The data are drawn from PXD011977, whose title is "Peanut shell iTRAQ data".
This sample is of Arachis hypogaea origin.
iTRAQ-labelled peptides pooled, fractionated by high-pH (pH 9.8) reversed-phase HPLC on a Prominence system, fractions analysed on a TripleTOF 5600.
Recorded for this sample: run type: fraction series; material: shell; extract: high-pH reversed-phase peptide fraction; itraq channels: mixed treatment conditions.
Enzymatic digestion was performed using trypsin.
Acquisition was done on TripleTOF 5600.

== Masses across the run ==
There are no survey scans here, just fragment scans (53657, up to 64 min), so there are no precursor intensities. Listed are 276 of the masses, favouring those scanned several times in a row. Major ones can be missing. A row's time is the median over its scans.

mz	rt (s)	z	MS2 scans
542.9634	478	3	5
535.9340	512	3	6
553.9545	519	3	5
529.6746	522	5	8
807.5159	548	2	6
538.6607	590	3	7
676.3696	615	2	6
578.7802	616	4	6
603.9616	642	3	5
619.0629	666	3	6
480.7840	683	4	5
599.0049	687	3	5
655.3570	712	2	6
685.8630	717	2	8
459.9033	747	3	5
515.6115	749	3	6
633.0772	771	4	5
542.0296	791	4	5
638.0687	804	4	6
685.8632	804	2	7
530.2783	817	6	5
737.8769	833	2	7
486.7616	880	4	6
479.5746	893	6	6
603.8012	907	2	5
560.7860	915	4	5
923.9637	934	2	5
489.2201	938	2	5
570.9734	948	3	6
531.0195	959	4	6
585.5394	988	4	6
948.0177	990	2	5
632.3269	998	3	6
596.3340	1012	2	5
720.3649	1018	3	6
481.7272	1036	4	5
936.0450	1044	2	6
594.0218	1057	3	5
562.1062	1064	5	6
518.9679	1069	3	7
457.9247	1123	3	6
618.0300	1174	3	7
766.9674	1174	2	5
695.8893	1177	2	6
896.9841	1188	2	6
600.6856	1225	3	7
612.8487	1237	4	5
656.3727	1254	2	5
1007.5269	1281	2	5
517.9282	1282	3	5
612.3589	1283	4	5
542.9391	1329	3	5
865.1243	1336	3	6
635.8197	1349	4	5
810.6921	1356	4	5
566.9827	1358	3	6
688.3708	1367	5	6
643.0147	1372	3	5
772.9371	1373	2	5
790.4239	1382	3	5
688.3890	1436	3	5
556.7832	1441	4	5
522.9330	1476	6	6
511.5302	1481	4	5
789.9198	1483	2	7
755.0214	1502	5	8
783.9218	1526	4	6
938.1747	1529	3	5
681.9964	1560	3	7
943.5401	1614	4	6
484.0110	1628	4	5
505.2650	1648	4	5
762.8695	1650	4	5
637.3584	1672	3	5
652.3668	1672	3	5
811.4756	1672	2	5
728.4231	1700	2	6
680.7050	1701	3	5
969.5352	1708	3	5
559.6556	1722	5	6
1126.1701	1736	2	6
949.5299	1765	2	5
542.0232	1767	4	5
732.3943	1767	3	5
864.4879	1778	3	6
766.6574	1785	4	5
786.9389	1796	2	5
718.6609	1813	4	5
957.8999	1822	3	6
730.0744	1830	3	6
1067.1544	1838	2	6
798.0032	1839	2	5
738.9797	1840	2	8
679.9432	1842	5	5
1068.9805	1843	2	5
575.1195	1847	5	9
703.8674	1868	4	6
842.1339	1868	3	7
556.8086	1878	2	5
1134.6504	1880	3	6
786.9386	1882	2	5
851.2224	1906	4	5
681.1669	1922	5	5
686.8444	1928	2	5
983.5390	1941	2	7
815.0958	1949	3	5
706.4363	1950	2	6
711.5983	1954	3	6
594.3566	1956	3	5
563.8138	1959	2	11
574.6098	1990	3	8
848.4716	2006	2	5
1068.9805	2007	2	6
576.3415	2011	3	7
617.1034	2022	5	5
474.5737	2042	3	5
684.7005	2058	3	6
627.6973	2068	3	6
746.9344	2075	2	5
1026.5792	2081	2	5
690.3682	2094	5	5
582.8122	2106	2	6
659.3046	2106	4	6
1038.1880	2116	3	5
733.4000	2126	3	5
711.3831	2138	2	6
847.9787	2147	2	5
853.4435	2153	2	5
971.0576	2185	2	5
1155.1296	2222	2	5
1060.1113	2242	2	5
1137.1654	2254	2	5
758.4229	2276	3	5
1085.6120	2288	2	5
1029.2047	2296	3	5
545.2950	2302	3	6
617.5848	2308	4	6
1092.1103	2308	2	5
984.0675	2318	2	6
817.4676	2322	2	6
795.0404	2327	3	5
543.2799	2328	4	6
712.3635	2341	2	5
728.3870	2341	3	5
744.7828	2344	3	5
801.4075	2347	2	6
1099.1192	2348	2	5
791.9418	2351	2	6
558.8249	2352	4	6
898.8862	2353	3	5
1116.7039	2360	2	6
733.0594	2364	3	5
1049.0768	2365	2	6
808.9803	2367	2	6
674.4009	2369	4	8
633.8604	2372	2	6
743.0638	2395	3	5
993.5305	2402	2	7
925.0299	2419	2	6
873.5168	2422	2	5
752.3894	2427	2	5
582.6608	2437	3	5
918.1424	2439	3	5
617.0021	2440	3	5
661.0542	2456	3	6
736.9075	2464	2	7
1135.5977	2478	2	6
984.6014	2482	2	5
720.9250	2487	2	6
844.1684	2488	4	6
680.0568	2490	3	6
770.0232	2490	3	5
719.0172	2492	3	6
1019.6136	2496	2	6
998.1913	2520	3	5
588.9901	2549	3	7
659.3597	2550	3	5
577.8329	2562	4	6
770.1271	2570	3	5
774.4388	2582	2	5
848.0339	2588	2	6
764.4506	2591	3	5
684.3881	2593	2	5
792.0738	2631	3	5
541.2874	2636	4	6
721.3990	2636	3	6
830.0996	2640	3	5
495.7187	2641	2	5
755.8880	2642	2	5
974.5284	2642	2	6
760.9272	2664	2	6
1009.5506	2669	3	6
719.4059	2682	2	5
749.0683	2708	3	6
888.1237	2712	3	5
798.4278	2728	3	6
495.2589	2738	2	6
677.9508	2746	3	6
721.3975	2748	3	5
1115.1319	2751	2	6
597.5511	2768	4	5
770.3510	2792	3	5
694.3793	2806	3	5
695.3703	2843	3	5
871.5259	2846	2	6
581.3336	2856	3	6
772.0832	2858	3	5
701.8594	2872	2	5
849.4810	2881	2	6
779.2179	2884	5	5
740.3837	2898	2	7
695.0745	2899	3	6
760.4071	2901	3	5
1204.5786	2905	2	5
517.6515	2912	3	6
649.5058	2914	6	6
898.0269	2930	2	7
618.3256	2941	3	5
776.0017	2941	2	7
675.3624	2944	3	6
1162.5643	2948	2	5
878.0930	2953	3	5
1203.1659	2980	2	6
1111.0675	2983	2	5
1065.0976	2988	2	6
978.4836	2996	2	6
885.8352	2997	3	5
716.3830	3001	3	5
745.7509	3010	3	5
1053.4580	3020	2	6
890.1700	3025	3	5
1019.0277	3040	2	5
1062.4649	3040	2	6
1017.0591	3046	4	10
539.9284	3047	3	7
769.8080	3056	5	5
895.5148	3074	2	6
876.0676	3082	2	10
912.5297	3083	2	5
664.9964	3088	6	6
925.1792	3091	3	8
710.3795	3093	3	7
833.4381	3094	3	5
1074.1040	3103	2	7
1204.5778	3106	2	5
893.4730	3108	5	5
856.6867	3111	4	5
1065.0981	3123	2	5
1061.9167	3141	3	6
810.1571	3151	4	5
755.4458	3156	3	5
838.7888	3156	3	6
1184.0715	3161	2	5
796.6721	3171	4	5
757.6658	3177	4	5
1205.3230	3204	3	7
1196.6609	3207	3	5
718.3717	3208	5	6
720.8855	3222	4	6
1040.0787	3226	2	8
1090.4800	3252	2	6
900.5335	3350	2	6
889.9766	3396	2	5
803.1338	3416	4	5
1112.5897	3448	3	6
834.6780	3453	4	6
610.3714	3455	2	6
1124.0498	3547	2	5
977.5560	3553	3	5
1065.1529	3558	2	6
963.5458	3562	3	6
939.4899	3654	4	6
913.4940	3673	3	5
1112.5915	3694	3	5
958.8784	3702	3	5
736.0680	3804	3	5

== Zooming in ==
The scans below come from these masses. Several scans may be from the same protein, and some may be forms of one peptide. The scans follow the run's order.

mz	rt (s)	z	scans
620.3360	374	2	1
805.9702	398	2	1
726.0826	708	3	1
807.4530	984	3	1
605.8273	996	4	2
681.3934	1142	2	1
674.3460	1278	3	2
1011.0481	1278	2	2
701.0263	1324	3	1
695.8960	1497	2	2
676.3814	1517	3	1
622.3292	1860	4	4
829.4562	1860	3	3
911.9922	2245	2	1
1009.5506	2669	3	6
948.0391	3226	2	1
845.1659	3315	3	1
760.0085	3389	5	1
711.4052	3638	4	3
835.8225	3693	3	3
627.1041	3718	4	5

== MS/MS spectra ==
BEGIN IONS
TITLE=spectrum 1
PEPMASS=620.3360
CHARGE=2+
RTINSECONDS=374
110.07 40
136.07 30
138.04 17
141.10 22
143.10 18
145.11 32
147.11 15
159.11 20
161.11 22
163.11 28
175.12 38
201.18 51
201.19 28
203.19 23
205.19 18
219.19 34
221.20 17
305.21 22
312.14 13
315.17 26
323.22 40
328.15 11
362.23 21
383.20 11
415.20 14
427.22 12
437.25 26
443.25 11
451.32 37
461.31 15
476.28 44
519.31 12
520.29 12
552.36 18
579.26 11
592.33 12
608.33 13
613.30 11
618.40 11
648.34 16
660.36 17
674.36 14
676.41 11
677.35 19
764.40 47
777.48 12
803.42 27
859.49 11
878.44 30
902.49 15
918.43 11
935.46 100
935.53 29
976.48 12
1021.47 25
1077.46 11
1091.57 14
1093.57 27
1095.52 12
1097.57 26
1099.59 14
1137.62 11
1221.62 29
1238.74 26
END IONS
Putative peptide: (+304.21)-GNPTEVYR, 0.99
Peak identities: 136.07 -> imm(Y); 175.12 -> y1; 305.21 -> tag ion; 328.15 -> internal-PTE; 362.23 -> b1; 427.22 -> internal-PTEV; 437.25 -> y3; 476.28 -> b2; 674.36 -> b4; 764.40 -> y6; 803.42 -> b5; 878.44 -> y7; 902.49 -> b6

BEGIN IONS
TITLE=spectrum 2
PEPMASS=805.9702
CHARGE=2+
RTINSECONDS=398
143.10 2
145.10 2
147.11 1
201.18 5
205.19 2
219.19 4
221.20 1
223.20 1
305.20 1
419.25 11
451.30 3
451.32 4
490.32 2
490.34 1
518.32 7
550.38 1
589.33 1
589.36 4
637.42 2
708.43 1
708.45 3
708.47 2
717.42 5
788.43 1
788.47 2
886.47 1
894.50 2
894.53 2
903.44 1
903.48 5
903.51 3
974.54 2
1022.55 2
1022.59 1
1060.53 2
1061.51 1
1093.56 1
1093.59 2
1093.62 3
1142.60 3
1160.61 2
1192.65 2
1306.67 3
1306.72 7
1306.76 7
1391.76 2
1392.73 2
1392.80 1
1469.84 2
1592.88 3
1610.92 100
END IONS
Putative peptide: (+304.21)-NVAQADASVK(+304.21), 0.99
Peak identities: 419.25 -> b1; 451.32 -> y1; 518.32 -> b2; 550.38 -> y2; 589.36 -> b3; 637.42 -> y3; 708.45 -> y4; 717.42 -> b4; 788.47 -> b5; 894.53 -> y6; 903.48 -> b6; 974.54 -> b7; 1022.59 -> y7; 1093.62 -> y8; 1142.60 -> b9-H2O; 1160.61 -> b9; 1610.92 -> prec

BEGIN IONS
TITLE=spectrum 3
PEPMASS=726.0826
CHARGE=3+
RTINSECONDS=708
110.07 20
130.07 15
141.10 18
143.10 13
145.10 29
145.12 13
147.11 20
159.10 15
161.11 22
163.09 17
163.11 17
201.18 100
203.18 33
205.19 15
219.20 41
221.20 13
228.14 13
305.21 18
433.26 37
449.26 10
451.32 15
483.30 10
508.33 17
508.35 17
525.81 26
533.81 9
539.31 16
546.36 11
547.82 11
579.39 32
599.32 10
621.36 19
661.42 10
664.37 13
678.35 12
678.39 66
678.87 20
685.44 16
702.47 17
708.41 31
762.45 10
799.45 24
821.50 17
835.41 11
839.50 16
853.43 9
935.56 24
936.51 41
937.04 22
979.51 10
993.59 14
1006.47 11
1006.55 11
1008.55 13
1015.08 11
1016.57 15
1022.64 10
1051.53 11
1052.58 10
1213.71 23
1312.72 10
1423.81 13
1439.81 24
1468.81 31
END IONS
Putative peptide: (+304.21)-QLRPGHTFNIEAGK(+304.21), 0.99
Peak identities: 110.07 -> imm(H); 305.21 -> tag ion; 433.26 -> b1; 451.32 -> y1; 508.35 -> y2; 539.31 -> b7-NH3^2+; 546.36 -> b2; 547.82 -> b7^2+; 579.39 -> y3; 621.36 -> b8^2+; 678.39 -> b9^2+; 685.44 -> b3-NH3; 708.41 -> y4; 799.45 -> b11^2+; 821.50 -> y5; 839.50 -> b5-NH3; 935.56 -> y6; 993.59 -> b6; 1468.81 -> b10

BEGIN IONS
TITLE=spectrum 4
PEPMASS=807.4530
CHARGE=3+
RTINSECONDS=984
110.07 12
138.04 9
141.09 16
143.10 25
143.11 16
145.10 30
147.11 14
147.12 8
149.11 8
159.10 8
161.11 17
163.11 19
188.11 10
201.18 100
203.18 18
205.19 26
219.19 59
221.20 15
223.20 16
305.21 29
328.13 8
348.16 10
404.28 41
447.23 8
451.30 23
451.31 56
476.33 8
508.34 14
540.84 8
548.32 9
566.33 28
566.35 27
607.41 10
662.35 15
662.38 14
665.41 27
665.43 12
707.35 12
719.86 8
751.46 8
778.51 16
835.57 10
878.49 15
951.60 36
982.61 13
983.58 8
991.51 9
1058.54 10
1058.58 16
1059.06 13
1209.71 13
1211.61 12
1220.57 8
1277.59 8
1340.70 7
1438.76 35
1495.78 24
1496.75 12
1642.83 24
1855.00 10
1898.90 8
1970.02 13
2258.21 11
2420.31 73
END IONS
Putative peptide: (+304.21)-VK(+304.21)DEEGGDGFLVDK(+304.21), 0.99
Peak identities: 305.21 -> tag ion; 404.28 -> b1; 451.31 -> y1; 548.32 -> y2-H2O; 566.35 -> y2; 662.35 -> y10-NH3^2+; 662.38 -> b7^2+; 665.41 -> y3; 778.51 -> y4; 878.49 -> b11^2+; 951.60 -> b3; 982.61 -> y6; 1209.71 -> b5; 1340.70 -> y10; 1438.76 -> b8; 1495.78 -> b9; 1642.83 -> b10; 1855.00 -> b12; 1970.02 -> b13

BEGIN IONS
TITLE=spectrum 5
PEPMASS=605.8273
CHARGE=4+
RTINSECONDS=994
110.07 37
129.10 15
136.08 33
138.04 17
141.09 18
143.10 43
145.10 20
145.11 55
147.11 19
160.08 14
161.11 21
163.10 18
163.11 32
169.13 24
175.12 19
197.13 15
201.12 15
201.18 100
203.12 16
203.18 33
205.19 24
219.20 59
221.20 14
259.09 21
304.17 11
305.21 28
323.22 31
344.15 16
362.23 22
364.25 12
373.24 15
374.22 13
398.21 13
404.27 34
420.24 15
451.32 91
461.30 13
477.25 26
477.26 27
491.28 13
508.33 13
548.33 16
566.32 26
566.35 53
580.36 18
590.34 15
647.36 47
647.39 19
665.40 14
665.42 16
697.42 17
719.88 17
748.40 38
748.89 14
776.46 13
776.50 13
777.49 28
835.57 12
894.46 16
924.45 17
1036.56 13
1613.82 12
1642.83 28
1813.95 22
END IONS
The same neutral mass as scan 4, at another charge and at about the same time. The peaks in common include that scan's b1, b10, y1, y2 and y3.
Putative peptide: (+304.21)-VK(+304.21)DEEGGDGFLVDK(+304.21), 0.99
Peak identities: 404.27 -> b1; 451.32 -> y1; 548.33 -> y2-H2O; 566.35 -> y2; 665.42 -> y3; 719.88 -> b8^2+; 748.40 -> b9^2+; 1642.83 -> b10

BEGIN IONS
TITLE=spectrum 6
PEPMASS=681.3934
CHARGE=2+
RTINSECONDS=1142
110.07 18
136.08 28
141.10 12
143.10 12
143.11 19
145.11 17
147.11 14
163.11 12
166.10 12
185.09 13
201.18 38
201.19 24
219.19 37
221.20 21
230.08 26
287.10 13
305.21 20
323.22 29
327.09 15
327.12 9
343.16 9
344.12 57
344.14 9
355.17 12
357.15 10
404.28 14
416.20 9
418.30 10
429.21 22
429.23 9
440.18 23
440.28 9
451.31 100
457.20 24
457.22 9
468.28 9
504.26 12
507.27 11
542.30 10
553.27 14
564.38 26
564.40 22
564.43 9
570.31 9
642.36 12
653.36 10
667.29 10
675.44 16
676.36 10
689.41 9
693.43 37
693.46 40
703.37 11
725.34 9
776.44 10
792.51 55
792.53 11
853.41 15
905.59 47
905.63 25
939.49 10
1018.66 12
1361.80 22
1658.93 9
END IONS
Putative peptide: NDGGIIVEIK(+304.21), 0.99
Peak identities: 230.08 -> b2; 287.10 -> b3; 305.21 -> tag ion; 327.09 -> b4-NH3; 344.12 -> b4; 440.18 -> b5-NH3; 451.31 -> y1; 457.20 -> b5; 553.27 -> b6-NH3; 564.40 -> y2; 675.44 -> y3-H2O; 693.46 -> y3; 792.51 -> y4; 905.59 -> y5; 1018.66 -> y6

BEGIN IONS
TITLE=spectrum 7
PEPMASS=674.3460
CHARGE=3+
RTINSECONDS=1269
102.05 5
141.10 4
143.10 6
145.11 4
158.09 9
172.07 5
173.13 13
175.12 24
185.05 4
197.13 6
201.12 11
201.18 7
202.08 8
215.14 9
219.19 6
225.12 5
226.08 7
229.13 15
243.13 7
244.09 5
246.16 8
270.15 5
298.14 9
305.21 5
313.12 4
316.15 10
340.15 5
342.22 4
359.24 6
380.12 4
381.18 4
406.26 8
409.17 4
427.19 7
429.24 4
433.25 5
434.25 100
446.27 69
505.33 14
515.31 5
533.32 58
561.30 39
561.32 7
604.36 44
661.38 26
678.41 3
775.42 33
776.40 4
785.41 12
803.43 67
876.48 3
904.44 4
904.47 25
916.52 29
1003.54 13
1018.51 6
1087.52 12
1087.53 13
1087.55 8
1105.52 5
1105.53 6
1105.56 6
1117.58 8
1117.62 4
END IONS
Putative peptide: (+304.21)-EVAGNENSLEIDSLAR, 0.99
Peak identities: 102.05 -> imm(E); 158.09 -> y1-NH3; 172.07 -> internal-GN; 173.13 -> internal-SL-CO; 175.12 -> y1; 201.12 -> internal-SL; 202.08 -> internal-NS; 215.14 -> internal-LE-CO; 225.12 -> internal-LE-H2O; 226.08 -> internal-NE-H2O; 229.13 -> y2-NH3; 243.13 -> internal-LE; 244.09 -> internal-NE; 246.16 -> y2; 298.14 -> internal-IDS-H2O; 305.21 -> tag ion; 316.15 -> internal-IDS; 342.22 -> y3-NH3; 359.24 -> y3; 406.26 -> a1; 429.24 -> y4-NH3; 434.25 -> b1; 446.27 -> y4; 505.33 -> a2; 515.31 -> b2-H2O; 533.32 -> b2; 561.30 -> y5; 604.36 -> b3; 661.38 -> b4; 775.42 -> b5; 785.41 -> y7-H2O; 803.43 -> y7; 904.47 -> b6; 916.52 -> y8; 1003.54 -> y9; 1018.51 -> b7; 1087.53 -> b8-H2O; 1105.53 -> b8; 1117.58 -> y10

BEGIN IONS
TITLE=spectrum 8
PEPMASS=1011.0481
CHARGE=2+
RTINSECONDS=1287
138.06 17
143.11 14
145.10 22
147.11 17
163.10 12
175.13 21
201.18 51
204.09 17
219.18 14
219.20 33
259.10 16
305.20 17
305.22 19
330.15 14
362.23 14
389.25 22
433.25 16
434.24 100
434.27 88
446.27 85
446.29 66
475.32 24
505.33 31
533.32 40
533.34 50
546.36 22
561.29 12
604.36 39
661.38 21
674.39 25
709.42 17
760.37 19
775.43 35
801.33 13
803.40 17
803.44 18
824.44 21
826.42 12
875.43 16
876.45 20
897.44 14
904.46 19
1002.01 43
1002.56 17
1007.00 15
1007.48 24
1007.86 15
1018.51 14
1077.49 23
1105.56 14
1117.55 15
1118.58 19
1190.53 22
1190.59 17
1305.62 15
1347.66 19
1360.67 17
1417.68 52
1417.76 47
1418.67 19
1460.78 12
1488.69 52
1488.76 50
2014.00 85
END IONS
Same neutral mass as scan 7, at another charge and at about the same time. The peaks in common include scan 7's b2, b3, b4, b5, b6, b7, y4 and y5.
Putative peptide: (+304.21)-EVAGNENSLEIDSLAR, 0.99
Peak identities: 446.27 -> y4; 505.33 -> a2; 533.32 -> b2; 561.29 -> y5; 604.36 -> b3; 661.38 -> b4; 674.39 -> y6; 775.43 -> b5; 904.46 -> b6; 1002.01 -> prec-H2O^2+; 1018.51 -> b7; 1105.56 -> b8; 1347.66 -> b10; 1360.67 -> y12; 1417.68 -> y13

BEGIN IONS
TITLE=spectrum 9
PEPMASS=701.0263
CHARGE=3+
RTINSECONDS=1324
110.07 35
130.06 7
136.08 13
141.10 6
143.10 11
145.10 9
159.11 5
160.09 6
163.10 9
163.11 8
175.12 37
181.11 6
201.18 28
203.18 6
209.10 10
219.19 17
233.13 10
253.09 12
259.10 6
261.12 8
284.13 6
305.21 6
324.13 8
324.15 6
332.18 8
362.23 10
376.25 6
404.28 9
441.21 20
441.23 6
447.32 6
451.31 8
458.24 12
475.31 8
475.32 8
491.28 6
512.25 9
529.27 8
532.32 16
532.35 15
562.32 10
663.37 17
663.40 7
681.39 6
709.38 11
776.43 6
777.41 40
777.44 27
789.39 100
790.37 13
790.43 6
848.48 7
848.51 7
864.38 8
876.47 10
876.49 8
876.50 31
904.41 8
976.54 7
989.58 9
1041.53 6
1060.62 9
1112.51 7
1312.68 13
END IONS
Putative peptide: (+304.21)-GLGMNVIAHDPYAPADR, 0.99
Peak identities: 110.07 -> imm(H); 136.08 -> imm(Y); 175.12 -> y1; 253.09 -> internal-HD; 261.12 -> internal-PY; 305.21 -> tag ion; 362.23 -> b1; 441.21 -> y4-NH3; 447.32 -> a2; 458.24 -> y4; 475.32 -> b2; 512.25 -> y5-NH3; 529.27 -> y5; 532.35 -> b3; 663.37 -> b4; 777.44 -> b5; 789.39 -> y7; 876.50 -> b6; 904.41 -> y8; 989.58 -> b7; 1060.62 -> b8; 1112.51 -> y10; 1312.68 -> b10

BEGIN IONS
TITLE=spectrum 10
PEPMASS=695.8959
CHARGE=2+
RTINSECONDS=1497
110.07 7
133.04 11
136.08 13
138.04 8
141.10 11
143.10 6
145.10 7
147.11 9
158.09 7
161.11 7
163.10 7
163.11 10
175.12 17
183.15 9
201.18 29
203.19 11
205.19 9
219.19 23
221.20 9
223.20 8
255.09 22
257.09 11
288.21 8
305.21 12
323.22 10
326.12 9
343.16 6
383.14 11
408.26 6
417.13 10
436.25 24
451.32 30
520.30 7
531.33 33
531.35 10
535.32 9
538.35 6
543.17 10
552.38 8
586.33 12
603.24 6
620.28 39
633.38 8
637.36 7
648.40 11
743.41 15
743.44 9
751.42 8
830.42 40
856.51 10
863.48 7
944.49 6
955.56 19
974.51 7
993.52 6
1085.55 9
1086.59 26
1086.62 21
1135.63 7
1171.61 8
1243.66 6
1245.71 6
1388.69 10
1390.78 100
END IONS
Putative peptide: (+304.21)-MVLPDGSVLR, 0.99
Peak identities: 158.09 -> y1-NH3; 175.12 -> y1; 288.21 -> y2; 408.26 -> a1; 436.25 -> b1; 531.33 -> y5; 535.32 -> b2; 648.40 -> b3; 743.41 -> y7; 955.56 -> y9

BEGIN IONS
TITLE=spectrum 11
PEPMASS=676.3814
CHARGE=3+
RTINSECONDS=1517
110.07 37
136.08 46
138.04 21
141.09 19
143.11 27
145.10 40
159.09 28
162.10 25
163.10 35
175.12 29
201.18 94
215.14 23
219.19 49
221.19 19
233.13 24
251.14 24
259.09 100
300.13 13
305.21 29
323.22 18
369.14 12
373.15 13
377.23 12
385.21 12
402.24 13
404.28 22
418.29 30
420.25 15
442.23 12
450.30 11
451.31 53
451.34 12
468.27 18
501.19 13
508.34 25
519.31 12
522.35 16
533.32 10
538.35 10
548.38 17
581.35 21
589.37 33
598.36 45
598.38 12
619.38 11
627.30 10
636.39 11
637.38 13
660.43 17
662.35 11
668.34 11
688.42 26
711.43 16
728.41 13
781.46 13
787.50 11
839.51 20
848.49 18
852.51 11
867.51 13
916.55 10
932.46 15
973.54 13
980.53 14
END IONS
Putative peptide: (+304.21)-LGNVVEGNTQIPVVQR, 0.99
Peak identities: 175.12 -> y1; 305.21 -> tag ion; 385.21 -> y3-NH3; 402.24 -> y3; 418.29 -> b1; 581.35 -> y5-NH3; 589.37 -> b3; 598.36 -> y5; 660.43 -> a4; 688.42 -> b4; 787.50 -> b5; 839.51 -> y7; 916.55 -> b6

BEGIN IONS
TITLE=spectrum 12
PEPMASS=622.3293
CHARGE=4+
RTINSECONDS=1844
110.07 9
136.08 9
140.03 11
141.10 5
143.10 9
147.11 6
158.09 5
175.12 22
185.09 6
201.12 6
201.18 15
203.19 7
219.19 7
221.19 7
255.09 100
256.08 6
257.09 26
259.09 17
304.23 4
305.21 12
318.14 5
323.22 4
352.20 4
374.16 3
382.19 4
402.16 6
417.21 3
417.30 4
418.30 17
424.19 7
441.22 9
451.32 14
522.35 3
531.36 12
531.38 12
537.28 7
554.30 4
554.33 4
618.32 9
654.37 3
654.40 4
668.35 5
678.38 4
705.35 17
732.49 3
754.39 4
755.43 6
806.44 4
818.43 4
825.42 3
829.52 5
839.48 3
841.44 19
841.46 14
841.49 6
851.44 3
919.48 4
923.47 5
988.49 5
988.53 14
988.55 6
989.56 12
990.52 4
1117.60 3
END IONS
Putative peptide: (+304.21)-ILPSGGISADGPPTTLSGTGIDR, 0.90
Peak identities: 158.09 -> y1-NH3; 175.12 -> y1; 418.30 -> b1; 531.38 -> b2; 618.32 -> y6; 705.35 -> y7; 818.43 -> y8; 829.52 -> b6; 919.48 -> y9; 1117.60 -> y11

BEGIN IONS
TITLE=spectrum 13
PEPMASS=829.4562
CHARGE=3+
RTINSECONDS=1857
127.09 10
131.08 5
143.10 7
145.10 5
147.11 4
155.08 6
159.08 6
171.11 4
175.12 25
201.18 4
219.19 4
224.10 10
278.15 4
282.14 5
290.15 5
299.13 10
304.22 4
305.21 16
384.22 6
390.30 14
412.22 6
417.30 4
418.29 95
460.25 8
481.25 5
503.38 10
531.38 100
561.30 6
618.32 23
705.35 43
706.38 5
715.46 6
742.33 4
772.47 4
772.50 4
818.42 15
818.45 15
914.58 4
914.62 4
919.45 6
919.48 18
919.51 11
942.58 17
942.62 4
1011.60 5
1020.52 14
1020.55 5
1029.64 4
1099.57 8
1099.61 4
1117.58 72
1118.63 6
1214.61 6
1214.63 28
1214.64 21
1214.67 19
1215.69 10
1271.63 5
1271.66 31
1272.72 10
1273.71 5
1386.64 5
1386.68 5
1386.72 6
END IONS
Same neutral mass as scan 12, in a different charge state and at about the same time. Recurring here: scan 12's b1, b2, y1, y6, y7, y8, y9 and y11.
Putative peptide: (+304.21)-ILPSGGISADGPPTTLSGTGIDR, 0.99
Peak identities: 127.09 -> internal-GP-CO; 131.08 -> internal-SA-CO; 155.08 -> internal-GP; 159.08 -> internal-SA; 171.11 -> internal-GI; 175.12 -> y1; 290.15 -> y2; 299.13 -> internal-PSGG; 305.21 -> tag ion; 390.30 -> a1; 412.22 -> internal-PSGGI; 418.29 -> b1; 460.25 -> y4; 503.38 -> a2; 531.38 -> b2; 561.30 -> y5; 618.32 -> y6; 705.35 -> y7; 715.46 -> b4; 772.50 -> b5; 818.45 -> y8; 919.48 -> y9; 942.58 -> b7; 1011.60 -> b8-H2O; 1020.52 -> y10; 1029.64 -> b8; 1099.57 -> y11-H2O; 1117.58 -> y11; 1214.64 -> y12; 1215.69 -> b10; 1271.66 -> y13; 1272.72 -> b11; 1386.68 -> y14

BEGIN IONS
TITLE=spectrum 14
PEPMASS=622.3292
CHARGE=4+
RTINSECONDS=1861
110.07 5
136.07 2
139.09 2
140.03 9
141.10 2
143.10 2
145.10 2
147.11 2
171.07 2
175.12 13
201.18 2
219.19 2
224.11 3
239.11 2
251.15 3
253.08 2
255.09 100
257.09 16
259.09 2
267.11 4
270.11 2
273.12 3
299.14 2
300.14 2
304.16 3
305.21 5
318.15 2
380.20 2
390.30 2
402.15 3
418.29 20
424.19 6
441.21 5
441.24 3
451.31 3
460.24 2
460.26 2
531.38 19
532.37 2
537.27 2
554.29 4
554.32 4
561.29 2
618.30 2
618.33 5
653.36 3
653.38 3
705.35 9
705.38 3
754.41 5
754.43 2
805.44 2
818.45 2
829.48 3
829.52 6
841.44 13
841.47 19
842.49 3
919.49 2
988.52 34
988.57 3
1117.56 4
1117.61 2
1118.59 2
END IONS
Same precursor as scan 12 and at about the same time. The peaks in common include scan 12's b1, b2, b6, y1, y6, y7, y8 and y9.
Putative peptide: (+304.21)-ILPSGGISADGPPTTLSGTGIDR, 0.99
Peak identities: 175.12 -> y1; 270.11 -> internal-DGP; 273.12 -> y2-NH3; 299.14 -> internal-PSGG; 305.21 -> tag ion; 390.30 -> a1; 418.29 -> b1; 460.24 -> y4; 531.38 -> b2; 561.29 -> y5; 618.33 -> y6; 705.35 -> y7; 818.45 -> y8; 829.52 -> b6; 919.49 -> y9; 1117.56 -> y11

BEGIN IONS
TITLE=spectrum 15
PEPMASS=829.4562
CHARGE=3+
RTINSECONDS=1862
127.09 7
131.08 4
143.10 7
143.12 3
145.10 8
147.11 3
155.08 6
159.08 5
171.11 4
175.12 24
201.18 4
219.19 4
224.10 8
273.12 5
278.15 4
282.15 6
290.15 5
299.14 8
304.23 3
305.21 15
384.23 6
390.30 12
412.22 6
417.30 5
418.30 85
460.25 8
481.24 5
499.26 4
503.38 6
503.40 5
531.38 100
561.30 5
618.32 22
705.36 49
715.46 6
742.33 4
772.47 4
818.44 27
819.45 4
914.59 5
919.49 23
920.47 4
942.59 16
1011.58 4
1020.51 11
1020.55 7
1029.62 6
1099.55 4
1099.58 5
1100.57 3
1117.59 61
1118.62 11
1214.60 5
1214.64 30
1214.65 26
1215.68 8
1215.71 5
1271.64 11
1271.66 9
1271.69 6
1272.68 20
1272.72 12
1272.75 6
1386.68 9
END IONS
Same precursor as scan 13 and at about the same time. Shared peaks include that scan's y6, y7, y8, y9, y11, y12, y13 and y14.
Putative peptide: (+304.21)-ILPSGGISADGPPTTLSGTGIDR, 0.99
Peak identities: 127.09 -> internal-GP-CO; 131.08 -> internal-SA-CO; 143.12 -> internal-GI-CO; 155.08 -> internal-GP; 159.08 -> internal-SA; 171.11 -> internal-GI; 175.12 -> y1; 273.12 -> y2-NH3; 290.15 -> y2; 299.14 -> internal-PSGG; 390.30 -> a1; 412.22 -> internal-PSGGI; 418.30 -> b1; 460.25 -> y4; 503.38 -> a2; 531.38 -> b2; 561.30 -> y5; 618.32 -> y6; 705.36 -> y7; 715.46 -> b4; 818.44 -> y8; 914.59 -> a7; 919.49 -> y9; 942.59 -> b7; 1029.62 -> b8; 1099.58 -> y11-H2O; 1100.57 -> y11-NH3; 1117.59 -> y11; 1214.64 -> y12; 1215.68 -> b10; 1271.66 -> y13; 1272.72 -> b11; 1386.68 -> y14

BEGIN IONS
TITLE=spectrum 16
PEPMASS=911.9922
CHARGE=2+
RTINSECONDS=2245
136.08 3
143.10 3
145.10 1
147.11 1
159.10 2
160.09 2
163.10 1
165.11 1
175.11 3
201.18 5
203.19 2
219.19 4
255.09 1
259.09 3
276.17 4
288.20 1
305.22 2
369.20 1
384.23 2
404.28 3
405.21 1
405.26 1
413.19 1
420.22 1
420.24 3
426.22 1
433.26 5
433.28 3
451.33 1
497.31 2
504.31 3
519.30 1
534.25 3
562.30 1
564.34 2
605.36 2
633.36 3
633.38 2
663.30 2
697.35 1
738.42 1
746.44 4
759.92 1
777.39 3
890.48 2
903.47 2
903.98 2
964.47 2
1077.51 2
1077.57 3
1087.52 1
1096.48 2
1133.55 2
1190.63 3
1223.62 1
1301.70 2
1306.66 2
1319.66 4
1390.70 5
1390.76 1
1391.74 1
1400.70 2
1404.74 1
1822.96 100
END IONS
Putative peptide: (+304.21)-QAEIISTIEEETR, 0.99
Peak identities: 276.17 -> y2; 405.21 -> y3; 433.28 -> b1; 504.31 -> b2; 534.25 -> y4; 605.36 -> a3; 633.36 -> b3; 663.30 -> y5; 746.44 -> b4; 903.47 -> prec-NH3^2+; 964.47 -> y8; 1190.63 -> y10; 1319.66 -> y11; 1390.70 -> y12

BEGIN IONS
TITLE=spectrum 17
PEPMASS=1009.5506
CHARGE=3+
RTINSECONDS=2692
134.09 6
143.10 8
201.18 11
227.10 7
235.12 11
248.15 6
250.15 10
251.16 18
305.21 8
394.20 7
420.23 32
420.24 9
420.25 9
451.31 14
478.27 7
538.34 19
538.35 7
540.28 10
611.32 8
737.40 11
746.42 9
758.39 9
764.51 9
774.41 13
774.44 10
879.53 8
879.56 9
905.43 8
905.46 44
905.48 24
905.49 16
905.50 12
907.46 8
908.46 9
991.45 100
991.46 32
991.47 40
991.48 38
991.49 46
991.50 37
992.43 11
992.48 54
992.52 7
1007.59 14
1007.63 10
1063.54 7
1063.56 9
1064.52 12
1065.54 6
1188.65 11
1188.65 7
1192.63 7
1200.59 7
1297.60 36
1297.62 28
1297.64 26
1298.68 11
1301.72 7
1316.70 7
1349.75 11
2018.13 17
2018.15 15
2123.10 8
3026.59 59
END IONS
Putative peptide: (+304.21)-N(+0.98)GPSLMPGGSLQAYNNIQDILSK(+304.21), 0.80
Peak identities: 420.24 -> b1; 451.31 -> y1; 538.35 -> y2; 764.51 -> y4; 774.44 -> b5; 879.56 -> y5; 905.46 -> b6; 1007.59 -> y6; 1298.68 -> b11-H2O; 1316.70 -> b11

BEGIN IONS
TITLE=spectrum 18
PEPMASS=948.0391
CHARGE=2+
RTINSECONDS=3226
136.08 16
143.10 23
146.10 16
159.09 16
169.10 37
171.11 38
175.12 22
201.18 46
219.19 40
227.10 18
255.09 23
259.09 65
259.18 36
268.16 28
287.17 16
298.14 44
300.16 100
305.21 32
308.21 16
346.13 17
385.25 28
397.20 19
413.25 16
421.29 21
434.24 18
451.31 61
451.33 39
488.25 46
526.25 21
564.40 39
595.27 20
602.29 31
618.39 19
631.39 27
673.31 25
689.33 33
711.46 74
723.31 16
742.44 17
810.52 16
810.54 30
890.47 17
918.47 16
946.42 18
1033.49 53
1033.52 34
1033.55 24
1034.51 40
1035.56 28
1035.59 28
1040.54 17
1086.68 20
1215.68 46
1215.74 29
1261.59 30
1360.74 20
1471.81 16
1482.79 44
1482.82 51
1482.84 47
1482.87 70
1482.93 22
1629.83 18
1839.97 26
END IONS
Putative peptide: IGEIPAVEEFVFLK(+304.21), 0.99
Peak identities: 171.11 -> b2; 300.16 -> b3; 305.21 -> tag ion; 413.25 -> b4; 564.40 -> y2; 711.46 -> y3; 810.54 -> y4; 1215.68 -> y7; 1482.84 -> y10

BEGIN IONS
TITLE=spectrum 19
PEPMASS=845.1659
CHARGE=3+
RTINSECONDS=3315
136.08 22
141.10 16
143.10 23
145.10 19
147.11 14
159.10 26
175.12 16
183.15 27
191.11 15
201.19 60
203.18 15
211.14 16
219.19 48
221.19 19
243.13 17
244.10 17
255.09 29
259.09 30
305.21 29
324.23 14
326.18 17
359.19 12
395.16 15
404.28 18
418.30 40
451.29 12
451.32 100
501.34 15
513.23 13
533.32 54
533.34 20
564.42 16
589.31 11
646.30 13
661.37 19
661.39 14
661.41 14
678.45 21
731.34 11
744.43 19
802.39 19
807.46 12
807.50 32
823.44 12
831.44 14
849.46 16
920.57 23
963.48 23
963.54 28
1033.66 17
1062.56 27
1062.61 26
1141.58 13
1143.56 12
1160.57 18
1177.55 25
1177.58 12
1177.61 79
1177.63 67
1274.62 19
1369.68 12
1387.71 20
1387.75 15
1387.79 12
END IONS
Putative peptide: (+304.21)-LDQTSNVDPLILLENIK(+304.21), 0.99
Peak identities: 324.23 -> internal-PLI; 418.30 -> b1; 451.32 -> y1; 533.32 -> b2; 661.39 -> b3; 661.41 -> y3-NH3; 678.45 -> y3; 744.43 -> b4-H2O; 807.50 -> y4; 831.44 -> b5-H2O; 849.46 -> b5; 920.57 -> y5; 1033.66 -> y6; 1062.56 -> b7; 1160.57 -> b8-NH3; 1177.61 -> b8; 1387.75 -> b10

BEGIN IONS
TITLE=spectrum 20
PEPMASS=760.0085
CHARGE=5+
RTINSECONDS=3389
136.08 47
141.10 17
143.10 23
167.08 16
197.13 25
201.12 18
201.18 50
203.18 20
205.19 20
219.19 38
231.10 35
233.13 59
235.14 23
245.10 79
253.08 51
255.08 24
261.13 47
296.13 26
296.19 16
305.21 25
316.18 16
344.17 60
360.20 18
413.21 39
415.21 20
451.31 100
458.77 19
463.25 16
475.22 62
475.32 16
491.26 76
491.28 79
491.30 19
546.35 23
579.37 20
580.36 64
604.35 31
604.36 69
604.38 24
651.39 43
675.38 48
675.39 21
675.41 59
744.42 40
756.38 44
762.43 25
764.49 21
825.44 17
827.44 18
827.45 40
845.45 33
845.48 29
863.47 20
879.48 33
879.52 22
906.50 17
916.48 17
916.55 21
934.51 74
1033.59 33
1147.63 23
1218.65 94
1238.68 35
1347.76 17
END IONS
Putative peptide: (+304.21)-GELASTAVNAPM(+15.99)VPSEVLTELQPYVDLAEK(+304.21), 0.98
Peak identities: 136.08 -> imm(Y); 413.21 -> internal-VPSE; 451.31 -> y1; 491.28 -> b2; 580.36 -> y2; 604.36 -> b3; 651.39 -> y3; 675.38 -> y9-NH3^2+; 675.39 -> b4; 744.42 -> b5-H2O; 762.43 -> b5; 764.49 -> y4; 845.48 -> b6-H2O; 863.47 -> b6; 879.52 -> y5; 934.51 -> b7; 1033.59 -> b8; 1147.63 -> b9; 1218.65 -> b10; 1238.68 -> y8

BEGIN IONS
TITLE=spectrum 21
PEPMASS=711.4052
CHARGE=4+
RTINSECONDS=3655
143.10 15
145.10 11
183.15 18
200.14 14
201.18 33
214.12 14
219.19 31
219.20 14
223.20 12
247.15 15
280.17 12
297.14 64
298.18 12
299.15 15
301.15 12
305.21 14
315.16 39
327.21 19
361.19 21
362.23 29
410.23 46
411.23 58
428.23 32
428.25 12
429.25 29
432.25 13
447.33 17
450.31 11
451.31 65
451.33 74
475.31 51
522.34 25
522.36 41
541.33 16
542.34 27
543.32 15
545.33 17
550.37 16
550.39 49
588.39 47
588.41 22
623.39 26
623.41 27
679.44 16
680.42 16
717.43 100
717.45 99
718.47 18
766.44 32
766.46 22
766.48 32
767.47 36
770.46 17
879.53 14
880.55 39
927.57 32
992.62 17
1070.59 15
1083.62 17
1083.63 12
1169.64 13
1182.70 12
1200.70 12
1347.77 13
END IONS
Putative peptide: (+304.21)-GLIEPISSVFVNLVNADFTAK(+304.21), 0.99
Peak identities: 305.21 -> tag ion; 362.23 -> b1; 447.33 -> a2; 451.31 -> y1; 475.31 -> b2; 522.36 -> y2; 588.39 -> b3; 623.41 -> y3; 717.45 -> b4; 770.46 -> y4; 927.57 -> b6; 1070.59 -> y7; 1083.63 -> b8-H2O; 1169.64 -> y8; 1182.70 -> b9-H2O; 1200.70 -> b9; 1347.77 -> b10

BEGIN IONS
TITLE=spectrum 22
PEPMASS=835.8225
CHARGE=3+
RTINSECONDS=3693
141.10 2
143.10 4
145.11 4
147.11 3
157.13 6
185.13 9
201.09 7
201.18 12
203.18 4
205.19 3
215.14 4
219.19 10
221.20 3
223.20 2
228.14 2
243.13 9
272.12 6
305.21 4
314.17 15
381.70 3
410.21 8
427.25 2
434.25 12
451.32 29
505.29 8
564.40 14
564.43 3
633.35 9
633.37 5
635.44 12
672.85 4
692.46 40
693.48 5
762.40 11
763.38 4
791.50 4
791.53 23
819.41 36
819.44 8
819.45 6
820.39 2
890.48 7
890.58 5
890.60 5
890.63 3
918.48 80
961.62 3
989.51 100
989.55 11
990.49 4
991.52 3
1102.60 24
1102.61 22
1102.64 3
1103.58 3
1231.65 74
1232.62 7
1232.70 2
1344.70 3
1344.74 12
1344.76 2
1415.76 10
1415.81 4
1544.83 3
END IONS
Putative peptide: (+304.21)-EAQEGVAIEIAEAVVGALK(+304.21), 0.99
Peak identities: 157.13 -> internal-AI-CO; 185.13 -> internal-AI; 201.09 -> internal-AE; 215.14 -> internal-IE-CO; 243.13 -> internal-IE; 272.12 -> internal-AEA; 305.21 -> tag ion; 314.17 -> internal-AIE; 434.25 -> b1; 451.32 -> y1; 505.29 -> b2; 564.40 -> y2; 633.35 -> b3; 635.44 -> y3; 692.46 -> y4; 762.40 -> b4; 791.53 -> y5; 819.41 -> b5; 890.48 -> a6; 890.60 -> y6; 918.48 -> b6; 961.62 -> y7; 989.51 -> b7; 1102.61 -> b8; 1231.65 -> b9; 1344.74 -> b10; 1415.76 -> b11; 1544.83 -> b12

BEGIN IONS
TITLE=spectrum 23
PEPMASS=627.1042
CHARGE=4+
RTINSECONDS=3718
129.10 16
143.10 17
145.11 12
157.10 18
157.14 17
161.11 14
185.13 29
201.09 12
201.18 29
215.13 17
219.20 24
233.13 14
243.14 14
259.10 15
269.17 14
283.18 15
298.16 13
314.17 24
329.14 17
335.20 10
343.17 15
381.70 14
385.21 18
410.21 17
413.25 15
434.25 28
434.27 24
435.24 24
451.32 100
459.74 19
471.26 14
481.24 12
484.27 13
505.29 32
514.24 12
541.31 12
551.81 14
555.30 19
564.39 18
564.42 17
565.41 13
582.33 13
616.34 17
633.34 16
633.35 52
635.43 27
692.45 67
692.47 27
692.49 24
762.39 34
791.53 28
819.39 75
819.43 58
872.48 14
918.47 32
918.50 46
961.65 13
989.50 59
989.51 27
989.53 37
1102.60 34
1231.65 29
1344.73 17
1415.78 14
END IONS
The same neutral mass as scan 22, in a different charge state and at about the same time. Shared peaks include that scan's b8, b9, b10, b11, y1, y3, y4 and y5.
Putative peptide: (+304.21)-EAQEGVAIEIAEAVVGALK(+304.21), 0.99
Peak identities: 314.17 -> internal-AIE; 329.14 -> internal-AQE; 385.21 -> internal-IAEA; 434.25 -> b1; 451.32 -> y1; 505.29 -> b2; 633.35 -> b3; 635.43 -> y3; 692.47 -> y4; 762.39 -> b4; 791.53 -> y5; 819.43 -> b5; 918.50 -> b6; 961.65 -> y7; 989.53 -> b7; 1102.60 -> b8; 1231.65 -> b9; 1344.73 -> b10; 1415.78 -> b11

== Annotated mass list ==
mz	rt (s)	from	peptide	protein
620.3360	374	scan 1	(+304.21)-GNPTEVYR	Uncharacterized protein (A0A444Y8H9)
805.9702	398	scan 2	(+304.21)-NVAQADASVK(+304.21)	D-3-phosphoglycerate dehydrogenase (A0A444XV99)
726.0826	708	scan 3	(+304.21)-QLRPGHTFNIEAGK(+304.21)	Uncharacterized protein (A0A444Y8H9)
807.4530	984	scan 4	(+304.21)-VK(+304.21)DEEGGDGFLVDK(+304.21)	6-phosphogluconate dehydrogenase, decarboxylating (A0A445DIG0)
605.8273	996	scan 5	(+304.21)-VK(+304.21)DEEGGDGFLVDK(+304.21)	6-phosphogluconate dehydrogenase, decarboxylating (A0A445DIG0)
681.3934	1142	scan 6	NDGGIIVEIK(+304.21)	Uncharacterized protein (A0A444Y8H9)
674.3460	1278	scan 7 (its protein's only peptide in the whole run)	(+304.21)-EVAGNENSLEIDSLAR	Cysteine proteinase inhibitor (A0A444ZB82) (rests on one peptide)
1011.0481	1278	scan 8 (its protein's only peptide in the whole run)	(+304.21)-EVAGNENSLEIDSLAR	Cysteine proteinase inhibitor (A0A444ZB82) (rests on one peptide)
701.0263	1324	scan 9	(+304.21)-GLGMNVIAHDPYAPADR	D-3-phosphoglycerate dehydrogenase (A0A444XV99)
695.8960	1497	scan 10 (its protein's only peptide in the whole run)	(+304.21)-MVLPDGSVLR	galactinol--sucrose galactosyltransferase (A0A445EMH6) (rests on one peptide)
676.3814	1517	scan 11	(+304.21)-LGNVVEGNTQIPVVQR	a variant or close relative of Uncharacterized protein (A0A444Y8H9)
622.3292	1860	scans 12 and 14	(+304.21)-ILPSGGISADGPPTTLSGTGIDR	Uncharacterized protein (A0A444Y8H9)
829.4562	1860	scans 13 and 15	(+304.21)-ILPSGGISADGPPTTLSGTGIDR	Uncharacterized protein (A0A444Y8H9)
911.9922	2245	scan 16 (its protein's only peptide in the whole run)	(+304.21)-QAEIISTIEEETR	Micro-fibrillar-associated protein 1 C-terminal domain-containing protein (A0A445AAR6) (rests on one peptide)
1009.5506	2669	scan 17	(+304.21)-N(+0.98)GPSLMPGGSLQAYNNIQDILSK(+304.21) (uncertain)	6-phosphogluconate dehydrogenase, decarboxylating (A0A445DIG0), if the peptide is right
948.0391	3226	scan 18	IGEIPAVEEFVFLK(+304.21)	D-3-phosphoglycerate dehydrogenase (A0A444XV99)
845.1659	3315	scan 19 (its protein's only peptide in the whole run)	(+304.21)-LDQTSNVDPLILLENIK(+304.21)	4-(cytidine 5'-diphospho)-2-C-methyl-D-erythritol kinase (A0A445CBS5) (rests on one peptide)
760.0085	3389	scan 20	(+304.21)-GELASTAVNAPM(+15.99)VPSEVLTELQPYVDLAEK(+304.21)	D-3-phosphoglycerate dehydrogenase (A0A444XV99)
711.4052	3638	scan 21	(+304.21)-GLIEPISSVFVNLVNADFTAK(+304.21)	D-3-phosphoglycerate dehydrogenase (A0A444XV99)
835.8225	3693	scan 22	(+304.21)-EAQEGVAIEIAEAVVGALK(+304.21)	D-3-phosphoglycerate dehydrogenase (A0A444XV99)
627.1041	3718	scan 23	(+304.21)-EAQEGVAIEIAEAVVGALK(+304.21)	D-3-phosphoglycerate dehydrogenase (A0A444XV99)

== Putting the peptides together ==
- Scans 1, 3, 6, 11, 12, 13, 14 and 15: 5 peptides of Uncharacterized protein (Ahy_B08g094224, A0A444Y8H9) or of its close relatives.
- Scans 2, 9, 18, 20, 21, 22 and 23: 6 peptides of D-3-phosphoglycerate dehydrogenase (Ahy_B09g099960, A0A444XV99). These scans cover residues 171-180, 217-233, 342-390, 433-453 and 585-598 of its 599 residues.